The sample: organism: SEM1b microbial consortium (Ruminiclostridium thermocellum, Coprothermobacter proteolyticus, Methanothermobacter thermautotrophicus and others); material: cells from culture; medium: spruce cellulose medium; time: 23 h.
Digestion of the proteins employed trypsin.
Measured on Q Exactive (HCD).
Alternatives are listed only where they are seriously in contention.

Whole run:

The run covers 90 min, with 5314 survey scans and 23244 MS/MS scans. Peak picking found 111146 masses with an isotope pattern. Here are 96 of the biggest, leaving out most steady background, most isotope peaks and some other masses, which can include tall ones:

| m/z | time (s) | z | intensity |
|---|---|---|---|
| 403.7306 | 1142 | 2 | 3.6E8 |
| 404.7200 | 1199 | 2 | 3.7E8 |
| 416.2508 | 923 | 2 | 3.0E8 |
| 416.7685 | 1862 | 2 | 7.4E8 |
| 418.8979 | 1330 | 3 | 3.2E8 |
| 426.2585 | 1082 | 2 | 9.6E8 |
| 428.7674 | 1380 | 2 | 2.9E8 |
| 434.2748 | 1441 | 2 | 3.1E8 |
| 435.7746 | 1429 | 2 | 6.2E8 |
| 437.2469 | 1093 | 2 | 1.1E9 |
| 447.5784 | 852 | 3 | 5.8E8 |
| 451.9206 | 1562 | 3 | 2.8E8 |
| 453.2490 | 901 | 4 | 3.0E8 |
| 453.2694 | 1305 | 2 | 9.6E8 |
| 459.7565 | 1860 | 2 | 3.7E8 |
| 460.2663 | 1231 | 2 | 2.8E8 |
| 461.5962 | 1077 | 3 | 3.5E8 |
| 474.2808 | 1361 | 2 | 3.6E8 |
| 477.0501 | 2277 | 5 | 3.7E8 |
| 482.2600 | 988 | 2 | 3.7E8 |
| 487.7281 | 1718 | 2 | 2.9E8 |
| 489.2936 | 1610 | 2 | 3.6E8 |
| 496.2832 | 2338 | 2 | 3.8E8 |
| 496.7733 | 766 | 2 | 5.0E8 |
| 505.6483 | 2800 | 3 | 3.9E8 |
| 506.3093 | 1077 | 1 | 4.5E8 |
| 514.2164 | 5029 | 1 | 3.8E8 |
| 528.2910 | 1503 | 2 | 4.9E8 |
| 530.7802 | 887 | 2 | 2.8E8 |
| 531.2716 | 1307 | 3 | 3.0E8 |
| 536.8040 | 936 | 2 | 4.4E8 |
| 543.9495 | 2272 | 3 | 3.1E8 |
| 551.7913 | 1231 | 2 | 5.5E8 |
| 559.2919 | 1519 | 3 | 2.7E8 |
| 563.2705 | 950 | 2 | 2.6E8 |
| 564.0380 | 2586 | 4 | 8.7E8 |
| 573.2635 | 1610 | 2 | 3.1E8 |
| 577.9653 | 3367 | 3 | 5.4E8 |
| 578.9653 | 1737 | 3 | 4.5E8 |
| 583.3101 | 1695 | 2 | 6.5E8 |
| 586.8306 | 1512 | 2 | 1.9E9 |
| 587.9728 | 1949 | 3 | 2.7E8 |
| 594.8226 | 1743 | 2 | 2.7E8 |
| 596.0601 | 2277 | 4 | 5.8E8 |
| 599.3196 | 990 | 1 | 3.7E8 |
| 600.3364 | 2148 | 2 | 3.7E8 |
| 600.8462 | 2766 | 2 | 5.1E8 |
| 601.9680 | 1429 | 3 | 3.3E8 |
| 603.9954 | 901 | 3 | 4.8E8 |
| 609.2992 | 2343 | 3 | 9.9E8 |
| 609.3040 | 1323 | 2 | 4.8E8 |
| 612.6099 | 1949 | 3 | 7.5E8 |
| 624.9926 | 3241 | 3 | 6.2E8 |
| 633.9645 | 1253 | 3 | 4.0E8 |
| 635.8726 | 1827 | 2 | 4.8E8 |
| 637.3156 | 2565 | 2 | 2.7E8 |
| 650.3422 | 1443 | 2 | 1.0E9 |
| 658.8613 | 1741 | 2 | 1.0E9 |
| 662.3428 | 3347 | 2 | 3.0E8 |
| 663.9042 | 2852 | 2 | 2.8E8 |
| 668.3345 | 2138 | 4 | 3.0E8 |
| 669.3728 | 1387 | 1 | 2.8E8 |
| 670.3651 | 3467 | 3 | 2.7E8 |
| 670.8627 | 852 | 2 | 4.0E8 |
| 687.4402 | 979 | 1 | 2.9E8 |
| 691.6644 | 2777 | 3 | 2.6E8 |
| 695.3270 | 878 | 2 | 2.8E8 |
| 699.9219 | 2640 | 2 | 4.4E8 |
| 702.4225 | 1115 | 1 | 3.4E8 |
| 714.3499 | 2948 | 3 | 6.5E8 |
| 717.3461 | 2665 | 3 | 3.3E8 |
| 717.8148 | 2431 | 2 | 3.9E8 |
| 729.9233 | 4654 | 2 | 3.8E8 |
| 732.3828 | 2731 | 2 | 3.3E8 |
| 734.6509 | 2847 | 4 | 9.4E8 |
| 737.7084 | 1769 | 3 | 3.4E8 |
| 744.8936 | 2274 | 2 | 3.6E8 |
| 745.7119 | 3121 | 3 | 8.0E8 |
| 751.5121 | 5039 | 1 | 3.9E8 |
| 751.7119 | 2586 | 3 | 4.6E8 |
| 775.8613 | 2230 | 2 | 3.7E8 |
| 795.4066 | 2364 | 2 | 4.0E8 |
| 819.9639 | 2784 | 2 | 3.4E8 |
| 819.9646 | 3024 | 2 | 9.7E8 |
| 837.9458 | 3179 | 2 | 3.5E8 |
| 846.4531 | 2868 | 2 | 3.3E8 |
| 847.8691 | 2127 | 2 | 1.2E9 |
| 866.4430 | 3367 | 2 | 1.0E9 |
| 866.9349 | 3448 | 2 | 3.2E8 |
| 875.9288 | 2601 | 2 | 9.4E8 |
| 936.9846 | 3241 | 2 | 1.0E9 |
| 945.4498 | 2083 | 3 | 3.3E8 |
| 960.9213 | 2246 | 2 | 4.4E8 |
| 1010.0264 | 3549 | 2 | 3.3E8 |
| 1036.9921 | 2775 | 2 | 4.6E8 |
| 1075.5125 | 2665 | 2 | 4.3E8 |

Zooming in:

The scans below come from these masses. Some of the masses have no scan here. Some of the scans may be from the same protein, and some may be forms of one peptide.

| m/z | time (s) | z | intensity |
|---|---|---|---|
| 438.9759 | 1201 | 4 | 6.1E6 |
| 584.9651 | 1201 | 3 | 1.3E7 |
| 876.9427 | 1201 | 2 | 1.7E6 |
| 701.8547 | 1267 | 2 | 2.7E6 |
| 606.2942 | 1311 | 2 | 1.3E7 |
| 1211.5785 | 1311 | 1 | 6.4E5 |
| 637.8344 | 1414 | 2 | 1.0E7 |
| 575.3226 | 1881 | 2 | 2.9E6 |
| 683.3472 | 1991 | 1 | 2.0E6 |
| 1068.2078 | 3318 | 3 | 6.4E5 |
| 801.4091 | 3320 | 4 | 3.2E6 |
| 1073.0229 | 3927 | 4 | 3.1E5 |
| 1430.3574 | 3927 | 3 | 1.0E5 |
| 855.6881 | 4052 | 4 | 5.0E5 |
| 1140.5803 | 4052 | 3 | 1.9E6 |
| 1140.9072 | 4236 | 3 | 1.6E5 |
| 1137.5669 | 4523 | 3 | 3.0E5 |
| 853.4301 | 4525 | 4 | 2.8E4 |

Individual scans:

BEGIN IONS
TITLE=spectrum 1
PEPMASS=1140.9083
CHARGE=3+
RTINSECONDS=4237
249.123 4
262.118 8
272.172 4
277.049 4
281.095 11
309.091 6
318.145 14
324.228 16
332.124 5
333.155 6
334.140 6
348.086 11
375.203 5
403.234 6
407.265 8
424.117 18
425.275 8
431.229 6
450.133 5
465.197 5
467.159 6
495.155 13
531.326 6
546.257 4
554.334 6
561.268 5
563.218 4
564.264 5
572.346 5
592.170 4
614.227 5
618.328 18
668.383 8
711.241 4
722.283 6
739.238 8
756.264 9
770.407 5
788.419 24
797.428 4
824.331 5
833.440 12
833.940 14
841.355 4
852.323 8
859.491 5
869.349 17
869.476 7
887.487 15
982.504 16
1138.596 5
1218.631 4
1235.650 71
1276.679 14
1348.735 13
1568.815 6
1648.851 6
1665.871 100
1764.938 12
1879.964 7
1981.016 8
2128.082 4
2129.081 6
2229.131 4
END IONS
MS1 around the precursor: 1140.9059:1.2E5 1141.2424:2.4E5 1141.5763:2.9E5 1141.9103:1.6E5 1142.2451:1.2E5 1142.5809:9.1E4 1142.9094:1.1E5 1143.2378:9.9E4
Proposed sequence: no peptide assigned

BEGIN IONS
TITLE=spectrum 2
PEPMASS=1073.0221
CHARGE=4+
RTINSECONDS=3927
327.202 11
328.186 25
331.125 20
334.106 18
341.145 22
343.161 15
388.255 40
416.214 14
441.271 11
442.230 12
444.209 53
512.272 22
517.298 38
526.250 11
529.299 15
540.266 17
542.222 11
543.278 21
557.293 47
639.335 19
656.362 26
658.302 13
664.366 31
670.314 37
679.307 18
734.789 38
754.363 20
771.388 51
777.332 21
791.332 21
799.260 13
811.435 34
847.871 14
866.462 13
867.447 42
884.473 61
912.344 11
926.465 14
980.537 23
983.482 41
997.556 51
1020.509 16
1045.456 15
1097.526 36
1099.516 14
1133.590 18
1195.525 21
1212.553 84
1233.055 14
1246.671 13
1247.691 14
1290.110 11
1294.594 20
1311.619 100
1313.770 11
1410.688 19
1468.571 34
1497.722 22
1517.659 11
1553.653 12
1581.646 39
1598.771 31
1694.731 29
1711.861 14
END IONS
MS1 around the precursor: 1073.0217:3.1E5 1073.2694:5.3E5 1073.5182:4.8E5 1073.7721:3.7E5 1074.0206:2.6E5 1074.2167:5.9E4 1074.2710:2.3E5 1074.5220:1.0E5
Proposed sequence: ITDNLVDIIPQDSNKPYDM[Oxidation]M[Oxidation]EIITSVVDNGDFFEIQK
Confidence: confident
Lower-ranked matches: n/a
Protein: Carboxyl transferase (Cthe_0699, A3DDA5, Acetivibrio thermocellus)
Annotated peaks: 1311.62 = y(11), 1212.55 = y(10), 884.47 = b(8), 444.21 = b(4), 771.39 = b(7), 997.56 = b(9), 557.29 = b(5), 867.45 = b(8)-NH3, 983.48 = y(8), 388.26 = y(3), 517.30 = y(4), 670.31 = internal PQDSNK, 1097.53 = y(9), 811.44 = y(6), 1598.77 = y(14), 664.37 = y(5), 656.36 = b(6), 328.19 = internal LVD, 980.54 = b(9)-NH3, 1497.72 = y(13), 341.15 = internal PQD, 1195.53 = y(10)-NH3, 1294.59 = y(11)-NH3, 331.13 = internal TDN, 754.36 = b(7)-NH3, 1410.69 = y(12), 639.34 = b(6)-NH3, 540.27 = b(5)-NH3, 529.30 = a(5), 343.16 = internal DNL, 926.47 = y(7), 1711.86 = y(15), 416.21 = a(4), 1233.06 = b(21)++, 866.46 = b(8)-H2O, 799.26 = internal PYDM[Oxidation]M[Oxidation]E, 442.23 = internal DNLV, 327.20 = internal NLV, 542.22 = internal PQDSN, 441.27 = internal LVDI

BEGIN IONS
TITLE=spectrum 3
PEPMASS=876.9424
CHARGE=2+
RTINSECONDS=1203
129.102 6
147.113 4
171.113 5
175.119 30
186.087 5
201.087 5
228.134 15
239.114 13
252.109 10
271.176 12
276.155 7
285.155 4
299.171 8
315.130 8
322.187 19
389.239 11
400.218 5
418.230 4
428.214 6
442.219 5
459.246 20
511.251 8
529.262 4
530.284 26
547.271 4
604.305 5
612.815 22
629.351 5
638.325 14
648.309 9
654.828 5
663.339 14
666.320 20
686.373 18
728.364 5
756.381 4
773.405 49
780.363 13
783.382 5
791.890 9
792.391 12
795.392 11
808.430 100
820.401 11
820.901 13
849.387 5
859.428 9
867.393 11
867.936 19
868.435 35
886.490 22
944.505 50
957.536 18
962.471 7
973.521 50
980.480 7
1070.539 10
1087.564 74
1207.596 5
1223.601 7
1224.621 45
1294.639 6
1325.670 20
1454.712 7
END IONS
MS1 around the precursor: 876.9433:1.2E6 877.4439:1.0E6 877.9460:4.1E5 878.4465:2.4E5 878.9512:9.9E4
Proposed sequence: LGGAETHNSISGVAHFR
Confidence: confident
Lower-ranked matches: n/a
Protein: Carboxyl transferase (Cthe_0699, A3DDA5, Acetivibrio thermocellus)
Annotated peaks: 1087.56 = y(10), 973.52 = y(9), 773.41 = y(7), 1224.62 = y(11), 868.44 = prec-NH3++, 175.12 = y(1), 530.28 = y(4), 886.49 = y(8), 612.82 = y(11)++, 666.32 = b(7), 1325.67 = y(12), 459.25 = y(3), 322.19 = y(2), 867.94 = prec-H2O++, 686.37 = y(6), 228.13 = b(3), 638.33 = a(7), 663.34 = y(12)++, 780.36 = b(8), 820.90 = y(16)++ isotope, 239.11 = internal TH, 271.18 = a(4), 792.39 = y(15)++ isotope, 867.39 = b(9), 820.40 = y(16)++, 252.11 = internal HN, 1070.54 = y(10)-NH3, 791.89 = y(15)++, 648.31 = b(7)-H2O, 315.13 = internal GGAE, 299.17 = b(4), 511.25 = b(6)-H2O, 1223.60 = b(13), 962.47 = b(10)-H2O, 980.48 = b(10), 1454.71 = y(13), 1294.64 = b(14), 428.21 = b(5), 783.38 = y(15)-NH3++, 400.22 = a(5), 186.09 = internal GGA, 604.31 = y(11)-NH3++, 1207.60 = y(11)-NH3, 442.22 = y(3)-NH3, 171.11 = b(2), 849.39 = b(9)-H2O, 629.35 = y(5), 201.09 = internal AE, 654.83 = y(12)-NH3++, 756.38 = y(7)-NH3, 529.26 = b(6)

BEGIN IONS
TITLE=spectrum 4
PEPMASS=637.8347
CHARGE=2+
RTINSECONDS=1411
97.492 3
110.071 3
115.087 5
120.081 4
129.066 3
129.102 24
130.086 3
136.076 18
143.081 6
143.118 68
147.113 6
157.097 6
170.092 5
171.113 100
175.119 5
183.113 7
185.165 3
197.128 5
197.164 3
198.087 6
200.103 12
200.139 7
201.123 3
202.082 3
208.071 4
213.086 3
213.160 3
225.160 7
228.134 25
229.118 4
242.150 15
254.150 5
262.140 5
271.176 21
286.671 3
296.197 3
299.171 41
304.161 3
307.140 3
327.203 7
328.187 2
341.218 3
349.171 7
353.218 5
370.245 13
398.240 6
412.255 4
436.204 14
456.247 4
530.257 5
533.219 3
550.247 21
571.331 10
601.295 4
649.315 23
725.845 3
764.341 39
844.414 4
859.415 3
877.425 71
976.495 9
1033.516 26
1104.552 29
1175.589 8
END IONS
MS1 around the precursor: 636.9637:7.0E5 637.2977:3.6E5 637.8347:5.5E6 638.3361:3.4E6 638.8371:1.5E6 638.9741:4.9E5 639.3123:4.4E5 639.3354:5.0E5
Proposed sequence: VAAGVLDVNSSDK
Confidence: confident
Lower-ranked matches: n/a
Protein: Carboxyl transferase (Cthe_0699, A3DDA5, Acetivibrio thermocellus)
Annotated peaks: 171.11 = b(2), 877.43 = y(8), 143.12 = a(2), 299.17 = b(4), 764.34 = y(7), 1104.55 = y(11), 1033.52 = y(10), 228.13 = internal AGV, 129.10 = y(1)-H2O, 649.32 = y(6), 271.18 = a(4), 550.25 = y(5), 242.15 = b(3), 436.20 = y(4), 370.25 = a(5), 200.10 = internal AAG, 976.50 = y(9), 1175.59 = y(12), 349.17 = y(3), 147.11 = y(1), 398.24 = b(5), 157.10 = internal GV, 143.08 = internal AA, 262.14 = y(2), 115.09 = internal AA-CO, 229.12 = internal LD, 130.09 = y(1)-NH3, 201.12 = internal LD-CO, 129.07 = internal AG, 341.22 = internal AGVL, 533.22 = y(5)-NH3, 185.17 = internal VL-CO, 202.08 = internal NS, 859.42 = y(8)-H2O, 213.16 = internal VL, 328.19 = internal VLD

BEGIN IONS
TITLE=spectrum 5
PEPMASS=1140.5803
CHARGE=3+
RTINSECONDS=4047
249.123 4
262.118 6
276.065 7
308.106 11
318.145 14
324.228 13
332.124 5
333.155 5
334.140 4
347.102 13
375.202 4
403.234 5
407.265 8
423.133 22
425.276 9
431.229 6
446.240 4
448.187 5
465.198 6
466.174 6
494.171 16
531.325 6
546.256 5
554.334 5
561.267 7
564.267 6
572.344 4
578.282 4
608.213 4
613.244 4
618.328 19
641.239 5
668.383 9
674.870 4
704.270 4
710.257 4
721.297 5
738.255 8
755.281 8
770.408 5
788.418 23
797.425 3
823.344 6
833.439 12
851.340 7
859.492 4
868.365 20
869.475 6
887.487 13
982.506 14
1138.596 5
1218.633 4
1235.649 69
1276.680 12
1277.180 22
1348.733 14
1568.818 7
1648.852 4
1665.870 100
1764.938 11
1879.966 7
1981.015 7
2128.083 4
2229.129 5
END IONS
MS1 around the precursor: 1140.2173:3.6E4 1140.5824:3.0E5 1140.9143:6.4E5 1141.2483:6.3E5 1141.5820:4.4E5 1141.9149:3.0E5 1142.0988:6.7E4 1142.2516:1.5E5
Proposed sequence: FC[Carbamidomethyl]DAFNIPIITFTDVPGYLPGVGQEHSGVIR
Confidence: confident
Lower-ranked matches: n/a
Protein: Carboxyl transferase (Cthe_0699, A3DDA5, Acetivibrio thermocellus)
Annotated peaks: 1665.87 = y(16), 1235.65 = y(12), 1277.18 = y(24)++ isotope, 423.13 = b(3), 868.37 = b(7), 618.33 = y(12)++, 494.17 = b(4), 1348.73 = y(13), 982.51 = y(9), 318.15 = internal PGY, 347.10 = internal C[Carbamidomethyl]DA, 324.23 = internal IPI, 833.44 = y(16)++, 1276.68 = y(24)++, 308.11 = b(2), 1764.94 = y(17), 425.28 = internal PIIT, 668.38 = y(6), 738.26 = b(6)-NH3, 755.28 = b(6), 1981.02 = y(19), 1568.82 = y(15), 851.34 = b(7)-NH3, 276.07 = internal C[Carbamidomethyl]D, 1879.97 = y(18), 431.23 = internal PGYL, 531.33 = y(5), 465.20 = internal TFTD, 262.12 = internal FN, 466.17 = a(4), 2229.13 = y(21), 333.16 = internal AFN, 1138.60 = y(11), 641.24 = b(5), 572.34 = internal PIITF, 334.14 = internal DAF, 613.24 = a(5), 1648.85 = y(16)-NH3, 2128.08 = y(20), 375.20 = internal FNI, 249.12 = internal TF, 446.24 = internal AFNI, 674.87 = y(13)++, 1218.63 = y(12)-NH3, 797.43 = y(7)

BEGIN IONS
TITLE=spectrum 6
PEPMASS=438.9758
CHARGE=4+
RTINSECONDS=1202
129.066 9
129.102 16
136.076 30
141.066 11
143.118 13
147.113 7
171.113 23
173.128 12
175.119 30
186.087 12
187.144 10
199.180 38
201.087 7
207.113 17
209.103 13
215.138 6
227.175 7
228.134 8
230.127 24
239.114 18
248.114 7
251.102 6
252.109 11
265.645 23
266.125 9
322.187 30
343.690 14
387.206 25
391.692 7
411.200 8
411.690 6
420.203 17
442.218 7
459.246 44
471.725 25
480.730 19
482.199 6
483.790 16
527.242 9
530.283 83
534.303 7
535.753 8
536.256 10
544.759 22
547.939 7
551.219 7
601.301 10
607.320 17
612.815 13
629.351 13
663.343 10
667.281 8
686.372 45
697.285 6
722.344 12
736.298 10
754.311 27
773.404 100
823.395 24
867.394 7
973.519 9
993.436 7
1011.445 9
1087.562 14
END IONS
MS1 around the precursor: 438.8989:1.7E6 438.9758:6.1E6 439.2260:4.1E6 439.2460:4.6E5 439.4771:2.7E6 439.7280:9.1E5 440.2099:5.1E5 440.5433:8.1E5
The same neutral mass as scan 3, at another charge and at about the same time. The peaks in common include scan 3's y(4), y(5), y(6), y(7), y(9), y(10), y(11)++ and y(12)++.
Proposed sequence: LGGAETHNSISGVAHFR
Confidence: confident
Lower-ranked matches: n/a
Protein: Carboxyl transferase (Cthe_0699, A3DDA5, Acetivibrio thermocellus)
Annotated peaks: 773.40 = y(7), 530.28 = y(4), 686.37 = y(6), 459.25 = y(3), 175.12 = y(1), 322.19 = y(2), 387.21 = y(7)++, 230.13 = y(3)++, 265.65 = y(4)++, 171.11 = b(2), 239.11 = internal TH, 1087.56 = y(10), 343.69 = y(6)++, 629.35 = y(5), 209.10 = internal AH, 612.82 = y(11)++, 143.12 = a(2), 186.09 = internal GGA, 252.11 = internal HN, 663.34 = y(12)++, 973.52 = y(9), 129.07 = internal GA, 228.13 = b(3), 442.22 = y(3)-NH3, 867.39 = b(9), 201.09 = internal AE, 482.20 = internal ETHN

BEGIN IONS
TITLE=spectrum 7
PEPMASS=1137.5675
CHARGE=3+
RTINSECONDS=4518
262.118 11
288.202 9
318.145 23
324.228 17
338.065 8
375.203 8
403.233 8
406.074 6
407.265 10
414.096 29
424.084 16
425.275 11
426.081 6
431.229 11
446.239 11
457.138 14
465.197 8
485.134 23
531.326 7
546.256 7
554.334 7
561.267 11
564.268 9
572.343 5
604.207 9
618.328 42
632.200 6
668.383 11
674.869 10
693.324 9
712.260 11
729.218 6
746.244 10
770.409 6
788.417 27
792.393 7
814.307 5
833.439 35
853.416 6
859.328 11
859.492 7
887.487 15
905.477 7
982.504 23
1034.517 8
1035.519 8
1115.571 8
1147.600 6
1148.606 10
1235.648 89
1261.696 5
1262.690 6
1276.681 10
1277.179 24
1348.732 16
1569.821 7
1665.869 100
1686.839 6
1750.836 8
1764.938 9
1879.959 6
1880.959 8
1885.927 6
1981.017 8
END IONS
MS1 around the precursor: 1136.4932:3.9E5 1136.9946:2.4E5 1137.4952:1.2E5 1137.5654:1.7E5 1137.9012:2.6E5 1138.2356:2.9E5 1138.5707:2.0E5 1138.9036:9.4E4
Relative to scan 5, the neutral mass is about 9.04 Da lighter. Recurring here: scan 5's y(13), y(13)++, y(16), y(16)++, y(17), y(18), y(19) and y(24)++. Moved by the same mass: that scan's b(3) to 414.10, b(4) to 485.13, b(5) to 632.20, b(6) to 746.24, b(7) to 859.33.
Proposed sequence: FC[Trioxidation]DAFNIPIITFTDVPGYLPGVGQEHSGVIR
Confidence: probable
Lower-ranked matches: n/a
Protein: Carboxyl transferase (Cthe_0699, A3DDA5, Acetivibrio thermocellus)
Annotated peaks: 1665.87 = y(16), 1235.65 = y(12), 618.33 = y(12)++, 833.44 = y(16)++, 414.10 = b(3), 1277.18 = y(24)++ isotope, 485.13 = b(4), 982.50 = y(9), 318.15 = internal PGY, 324.23 = internal IPI, 1348.73 = y(13), 457.14 = a(4), 431.23 = internal PGYL, 446.24 = internal AFNI, 859.33 = b(7), 425.28 = internal PIIT, 668.38 = y(6), 262.12 = internal FN, 1276.68 = y(24)++, 674.87 = y(13)++, 746.24 = b(6), 604.21 = a(5), 1764.94 = y(17), 288.20 = y(2), 1981.02 = y(19), 375.20 = internal FNI, 1880.96 = y(18) isotope, 338.07 = internal C[Trioxidation]DA, 465.20 = internal TFTD, 531.33 = y(5), 1879.96 = y(18), 632.20 = b(5), 729.22 = b(6)-NH3, 572.34 = internal PIITF

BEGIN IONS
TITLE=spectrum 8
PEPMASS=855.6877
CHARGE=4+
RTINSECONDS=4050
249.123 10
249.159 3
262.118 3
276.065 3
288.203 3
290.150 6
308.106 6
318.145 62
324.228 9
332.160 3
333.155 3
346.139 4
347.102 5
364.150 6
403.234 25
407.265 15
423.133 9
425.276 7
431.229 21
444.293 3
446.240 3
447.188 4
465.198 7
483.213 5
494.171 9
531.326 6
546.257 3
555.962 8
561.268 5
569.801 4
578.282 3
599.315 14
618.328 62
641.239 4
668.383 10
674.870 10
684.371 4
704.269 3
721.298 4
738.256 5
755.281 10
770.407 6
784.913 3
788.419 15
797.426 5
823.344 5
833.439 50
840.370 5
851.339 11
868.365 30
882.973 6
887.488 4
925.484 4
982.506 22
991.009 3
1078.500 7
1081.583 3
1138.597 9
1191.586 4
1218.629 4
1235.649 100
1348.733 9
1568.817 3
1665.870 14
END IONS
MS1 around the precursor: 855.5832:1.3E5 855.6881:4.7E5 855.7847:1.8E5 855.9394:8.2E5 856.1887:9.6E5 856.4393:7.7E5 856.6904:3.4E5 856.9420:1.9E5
The same neutral mass as scan 5, in a different charge state and at about the same time. Shared peaks include that scan's y(11), y(12), y(12)++, y(13), y(13)++, y(15), y(16) and y(16)++.
Proposed sequence: FC[Carbamidomethyl]DAFNIPIITFTDVPGYLPGVGQEHSGVIR
Confidence: confident
Lower-ranked matches: n/a
Protein: Carboxyl transferase (Cthe_0699, A3DDA5, Acetivibrio thermocellus)
Annotated peaks: 1235.65 = y(12), 318.15 = internal PGY, 618.33 = y(12)++, 833.44 = y(16)++, 868.37 = b(7), 982.51 = y(9), 431.23 = internal PGYL, 1665.87 = y(16), 851.34 = b(7)-NH3, 755.28 = b(6), 674.87 = y(13)++, 249.12 = internal TF, 668.38 = y(6), 494.17 = b(4), 324.23 = internal IPI, 423.13 = b(3), 1348.73 = y(13), 1138.60 = y(11), 555.96 = y(16)+++, 425.28 = internal PIIT, 465.20 = internal TFTD, 1078.50 = b(9), 364.15 = internal FTD, 308.11 = b(2), 531.33 = y(5), 882.97 = y(17)++, 738.26 = b(6)-NH3, 347.10 = internal C[Carbamidomethyl]DA, 797.43 = y(7), 840.37 = a(7), 641.24 = b(5), 346.14 = internal FTD-H2O, 1218.63 = y(12)-NH3, 1191.59 = b(10), 569.80 = y(11)++, 925.48 = y(8), 444.29 = y(4), 262.12 = internal FN, 446.24 = internal AFNI, 784.91 = y(15)++, 1568.82 = y(15), 1081.58 = y(10), 276.07 = internal C[Carbamidomethyl]D, 288.20 = y(2), 991.01 = y(19)++, 333.16 = internal AFN

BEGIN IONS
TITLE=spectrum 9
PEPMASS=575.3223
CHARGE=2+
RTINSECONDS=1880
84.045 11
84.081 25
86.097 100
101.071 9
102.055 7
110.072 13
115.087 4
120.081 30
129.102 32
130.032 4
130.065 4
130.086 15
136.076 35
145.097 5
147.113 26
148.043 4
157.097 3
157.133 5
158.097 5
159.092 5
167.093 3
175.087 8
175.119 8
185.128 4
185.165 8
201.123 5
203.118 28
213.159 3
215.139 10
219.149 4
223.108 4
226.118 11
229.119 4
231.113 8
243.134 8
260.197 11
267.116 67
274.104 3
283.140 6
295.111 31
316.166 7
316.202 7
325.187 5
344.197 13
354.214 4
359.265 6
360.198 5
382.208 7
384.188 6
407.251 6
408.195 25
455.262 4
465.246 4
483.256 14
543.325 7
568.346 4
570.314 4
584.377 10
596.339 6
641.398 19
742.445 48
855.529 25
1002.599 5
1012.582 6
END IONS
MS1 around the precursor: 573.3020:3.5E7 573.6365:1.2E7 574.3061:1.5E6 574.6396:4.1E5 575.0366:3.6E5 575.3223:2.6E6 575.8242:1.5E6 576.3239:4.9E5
Proposed sequence: M[Oxidation]FITGPQVIK
Confidence: confident
Lower-ranked matches: n/a
Protein: Carboxyl transferase (Cthe_0699, A3DDA5, Acetivibrio thermocellus)
Annotated peaks: 86.10 = Imm-L/I, 267.12 = a(2), 742.45 = y(7), 129.10 = y(1)-H2O, 295.11 = b(2), 120.08 = Imm-F, 147.11 = y(1), 84.08 = Imm-K-NH3, 408.20 = b(3), 855.53 = y(8), 641.40 = y(6), 130.09 = y(1)-NH3, 344.20 = b(3)-CH4SO, 260.20 = y(2), 84.05 = Imm-Q-NH3, 226.12 = internal PQ, 215.14 = internal IT, 584.38 = y(5), 101.07 = Imm-Q, 231.11 = b(2)-CH4SO, 185.17 = internal VI-CO, 543.33 = prec-CH4SO++, 382.21 = internal GPQV, 384.19 = internal TGPQ, 283.14 = internal GPQ, 359.27 = y(3), 1002.60 = y(9), 325.19 = internal PQV, 213.16 = internal VI

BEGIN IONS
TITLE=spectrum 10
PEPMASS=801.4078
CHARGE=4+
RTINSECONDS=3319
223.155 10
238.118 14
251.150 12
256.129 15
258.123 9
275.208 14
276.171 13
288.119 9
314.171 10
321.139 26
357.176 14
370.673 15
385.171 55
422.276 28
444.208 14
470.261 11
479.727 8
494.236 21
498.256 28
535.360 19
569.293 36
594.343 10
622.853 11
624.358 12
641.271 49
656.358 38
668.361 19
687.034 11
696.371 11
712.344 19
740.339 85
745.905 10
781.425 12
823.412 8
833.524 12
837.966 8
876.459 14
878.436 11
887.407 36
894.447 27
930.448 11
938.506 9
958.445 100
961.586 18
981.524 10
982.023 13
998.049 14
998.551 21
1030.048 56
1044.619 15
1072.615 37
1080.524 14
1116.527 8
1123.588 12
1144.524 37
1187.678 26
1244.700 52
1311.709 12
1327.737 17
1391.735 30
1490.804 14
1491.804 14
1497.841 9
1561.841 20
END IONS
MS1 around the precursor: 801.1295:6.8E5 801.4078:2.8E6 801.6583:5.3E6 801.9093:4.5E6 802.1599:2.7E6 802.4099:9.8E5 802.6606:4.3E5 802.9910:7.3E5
Proposed sequence: HLGADM[Oxidation]VFAWPSAEIAVM[Oxidation]GPEGAANIIFKK
Confidence: confident
Lower-ranked matches: n/a
Protein: Carboxyl transferase (Cthe_0699, A3DDA5, Acetivibrio thermocellus)
Annotated peaks: 958.45 = b(9), 740.34 = b(7), 1030.05 = y(20)++, 385.17 = internal PSAE, 1244.70 = y(12), 641.27 = b(6), 1144.52 = b(10), 1072.62 = y(10)-H2O, 569.29 = internal PSAEIA, 887.41 = b(8), 1391.74 = y(13), 422.28 = y(3), 498.26 = internal PSAEI, 894.45 = b(9)-CH4SO, 1187.68 = y(11), 321.14 = b(6)++, 494.24 = b(5), 998.55 = y(20)-CH4SO++ isotope, 1561.84 = y(15), 535.36 = y(4), 712.34 = a(7), 961.59 = y(9), 1327.74 = y(13)-CH4SO, 370.67 = b(7)++, 256.13 = internal PSA, 357.18 = internal LGAD, 444.21 = b(8)++, 998.05 = y(20)-CH4SO++, 238.12 = internal PSA-H2O, 1491.80 = y(14) isotope, 1490.80 = y(14), 275.21 = y(2), 1080.52 = b(10)-CH4SO, 982.02 = y(19)++ isotope, 276.17 = internal FK, 251.15 = b(2), 833.52 = y(7), 781.43 = y(15)++, 930.45 = a(9), 687.03 = y(20)+++, 696.37 = y(13)++, 622.85 = y(12)++, 594.34 = y(11)++, 223.16 = a(2), 745.91 = y(14)++, 314.17 = internal AEI, 981.52 = y(19)++, 1497.84 = y(15)-CH4SO, 288.12 = internal SAE, 258.12 = internal AW, 479.73 = b(9)++, 1116.53 = a(10), 837.97 = y(16)++, 823.41 = b(8)-CH4SO

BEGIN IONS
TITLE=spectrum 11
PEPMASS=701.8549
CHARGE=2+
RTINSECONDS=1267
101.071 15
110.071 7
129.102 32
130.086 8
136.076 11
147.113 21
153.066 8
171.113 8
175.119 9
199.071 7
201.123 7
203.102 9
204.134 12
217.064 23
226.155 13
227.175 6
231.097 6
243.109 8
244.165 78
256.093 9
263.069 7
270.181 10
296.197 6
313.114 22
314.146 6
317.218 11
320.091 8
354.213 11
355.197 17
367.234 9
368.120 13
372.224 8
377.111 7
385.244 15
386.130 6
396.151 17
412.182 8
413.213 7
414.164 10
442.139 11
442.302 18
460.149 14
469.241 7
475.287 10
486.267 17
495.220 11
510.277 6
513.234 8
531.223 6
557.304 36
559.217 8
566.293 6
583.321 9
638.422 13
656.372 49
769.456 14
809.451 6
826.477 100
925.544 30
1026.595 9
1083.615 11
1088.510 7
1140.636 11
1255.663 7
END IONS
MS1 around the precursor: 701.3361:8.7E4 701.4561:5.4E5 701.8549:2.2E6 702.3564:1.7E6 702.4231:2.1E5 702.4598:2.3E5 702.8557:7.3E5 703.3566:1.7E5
Proposed sequence: M[Oxidation]N[Deamidated]GGTVGIVANQPK
Confidence: confident
Lower-ranked matches: n/a
Protein: Carboxyl transferase (Cthe_0699, A3DDA5, Acetivibrio thermocellus)
Annotated peaks: 826.48 = y(8), 244.17 = y(2), 656.37 = y(6), 557.30 = y(5), 129.10 = y(1)-H2O, 925.54 = y(9), 313.11 = b(4)-CH4SO, 147.11 = y(1), 355.20 = y(3)-NH3, 486.27 = y(4), 101.07 = Imm-Q, 460.15 = b(5)-H2O, 769.46 = y(7), 226.16 = y(2)-H2O, 1140.64 = y(12), 1083.62 = y(11), 354.21 = y(3)-H2O, 270.18 = internal VGI, 414.16 = b(5)-CH4SO, 256.09 = b(3)-CH4SO, 1026.60 = y(10), 320.09 = b(3), 130.09 = y(1)-NH3, 513.23 = b(6)-CH4SO, 559.22 = b(6)-H2O, 243.11 = internal NQ, 372.22 = y(3), 171.11 = internal GI, 1255.66 = y(13), 199.07 = b(2)-CH4SO, 263.07 = b(2), 377.11 = b(4), 201.12 = internal TV, 469.24 = y(4)-NH3, 413.21 = internal VANQ, 314.15 = internal ANQ, 809.45 = y(8)-NH3

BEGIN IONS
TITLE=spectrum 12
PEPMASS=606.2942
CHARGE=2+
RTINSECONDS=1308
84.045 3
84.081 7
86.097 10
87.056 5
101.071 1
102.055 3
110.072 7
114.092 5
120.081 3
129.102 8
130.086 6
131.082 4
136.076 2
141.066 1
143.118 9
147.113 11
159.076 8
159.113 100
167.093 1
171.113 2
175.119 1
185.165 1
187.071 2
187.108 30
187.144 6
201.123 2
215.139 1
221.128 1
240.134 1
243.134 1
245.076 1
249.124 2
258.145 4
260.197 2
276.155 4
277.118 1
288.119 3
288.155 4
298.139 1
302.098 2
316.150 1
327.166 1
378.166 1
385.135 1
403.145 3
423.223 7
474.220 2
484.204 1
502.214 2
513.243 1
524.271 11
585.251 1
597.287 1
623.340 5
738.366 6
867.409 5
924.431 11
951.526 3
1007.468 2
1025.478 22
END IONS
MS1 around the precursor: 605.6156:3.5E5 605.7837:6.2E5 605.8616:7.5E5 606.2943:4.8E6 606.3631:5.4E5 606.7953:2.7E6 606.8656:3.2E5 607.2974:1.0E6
Proposed sequence: SVTGEDVTFEK
Confidence: confident
Lower-ranked matches: n/a
Protein: Carboxyl transferase (Cthe_0699, A3DDA5, Acetivibrio thermocellus)
Annotated peaks: 159.11 = a(2), 187.11 = b(2), 1025.48 = y(9), 924.43 = y(8), 524.27 = y(4), 147.11 = y(1), 159.08 = internal TG, 129.10 = y(1)-H2O, 84.08 = Imm-K-NH3, 423.22 = y(3), 738.37 = y(6), 130.09 = y(1)-NH3, 623.34 = y(5), 867.41 = y(7), 276.16 = y(2), 258.15 = y(2)-H2O, 131.08 = internal TG-CO, 288.16 = b(3), 102.06 = Imm-E, 84.05 = Imm-E-H2O, 403.15 = internal TGED, 120.08 = Imm-F, 288.12 = internal TGE, 201.12 = internal VT, 249.12 = internal TF, 302.10 = internal GED, 187.07 = internal GE, 474.22 = b(5), 1007.47 = y(9)-H2O, 298.14 = internal DVT-H2O, 245.08 = internal ED, 221.13 = internal TF-CO, 327.17 = b(4)-H2O, 597.29 = prec-H2O++, 277.12 = internal FE, 513.24 = y(9)++, 141.07 = internal TG-H2O, 316.15 = internal DVT, 378.17 = internal TFE

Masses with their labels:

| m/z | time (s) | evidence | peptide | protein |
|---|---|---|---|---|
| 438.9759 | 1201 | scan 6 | LGGAETHNSISGVAHFR | Carboxyl transferase (A3DDA5) |
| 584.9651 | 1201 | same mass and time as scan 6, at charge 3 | LGGAETHNSISGVAHFR | Carboxyl transferase (A3DDA5) |
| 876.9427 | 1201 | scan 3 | LGGAETHNSISGVAHFR | Carboxyl transferase (A3DDA5) |
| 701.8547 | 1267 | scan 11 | M[Oxidation]N[Deamidated]GGTVGIVANQPK | Carboxyl transferase (A3DDA5) |
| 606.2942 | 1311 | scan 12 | SVTGEDVTFEK | Carboxyl transferase (A3DDA5) |
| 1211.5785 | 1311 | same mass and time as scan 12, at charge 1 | SVTGEDVTFEK | Carboxyl transferase (A3DDA5) |
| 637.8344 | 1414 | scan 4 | VAAGVLDVNSSDK | Carboxyl transferase (A3DDA5) |
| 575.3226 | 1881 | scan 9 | M[Oxidation]FITGPQVIK | Carboxyl transferase (A3DDA5) |
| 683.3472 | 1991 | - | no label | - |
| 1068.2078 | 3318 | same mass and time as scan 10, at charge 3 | HLGADM[Oxidation]VFAWPSAEIAVM[Oxidation]GPEGAANIIFKK | Carboxyl transferase (A3DDA5) |
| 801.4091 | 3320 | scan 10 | HLGADM[Oxidation]VFAWPSAEIAVM[Oxidation]GPEGAANIIFKK | Carboxyl transferase (A3DDA5) |
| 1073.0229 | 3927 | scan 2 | ITDNLVDIIPQDSNKPYDM[Oxidation]M[Oxidation]EIITSVVDNGDFFEIQK | Carboxyl transferase (A3DDA5) |
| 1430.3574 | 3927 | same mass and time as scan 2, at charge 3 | ITDNLVDIIPQDSNKPYDM[Oxidation]M[Oxidation]EIITSVVDNGDFFEIQK | Carboxyl transferase (A3DDA5) |
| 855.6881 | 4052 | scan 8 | FC[Carbamidomethyl]DAFNIPIITFTDVPGYLPGVGQEHSGVIR | Carboxyl transferase (A3DDA5) |
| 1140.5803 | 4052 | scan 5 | FC[Carbamidomethyl]DAFNIPIITFTDVPGYLPGVGQEHSGVIR | Carboxyl transferase (A3DDA5) |
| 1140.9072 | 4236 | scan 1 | no label | - |
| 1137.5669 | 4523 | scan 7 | FC[Trioxidation]DAFNIPIITFTDVPGYLPGVGQEHSGVIR | Carboxyl transferase (A3DDA5) |
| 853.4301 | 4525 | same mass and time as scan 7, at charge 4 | FC[Trioxidation]DAFNIPIITFTDVPGYLPGVGQEHSGVIR | Carboxyl transferase (A3DDA5) |

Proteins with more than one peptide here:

- Scans 2, 3, 4, 5, 6, 7, 8, 9, 10, 11 and 12: 8 peptides of Carboxyl transferase (Cthe_0699, A3DDA5, Acetivibrio thermocellus). These scans cover residues 192-229, 267-303, 316-342, 349-379 and 415-444 of its 516 residues.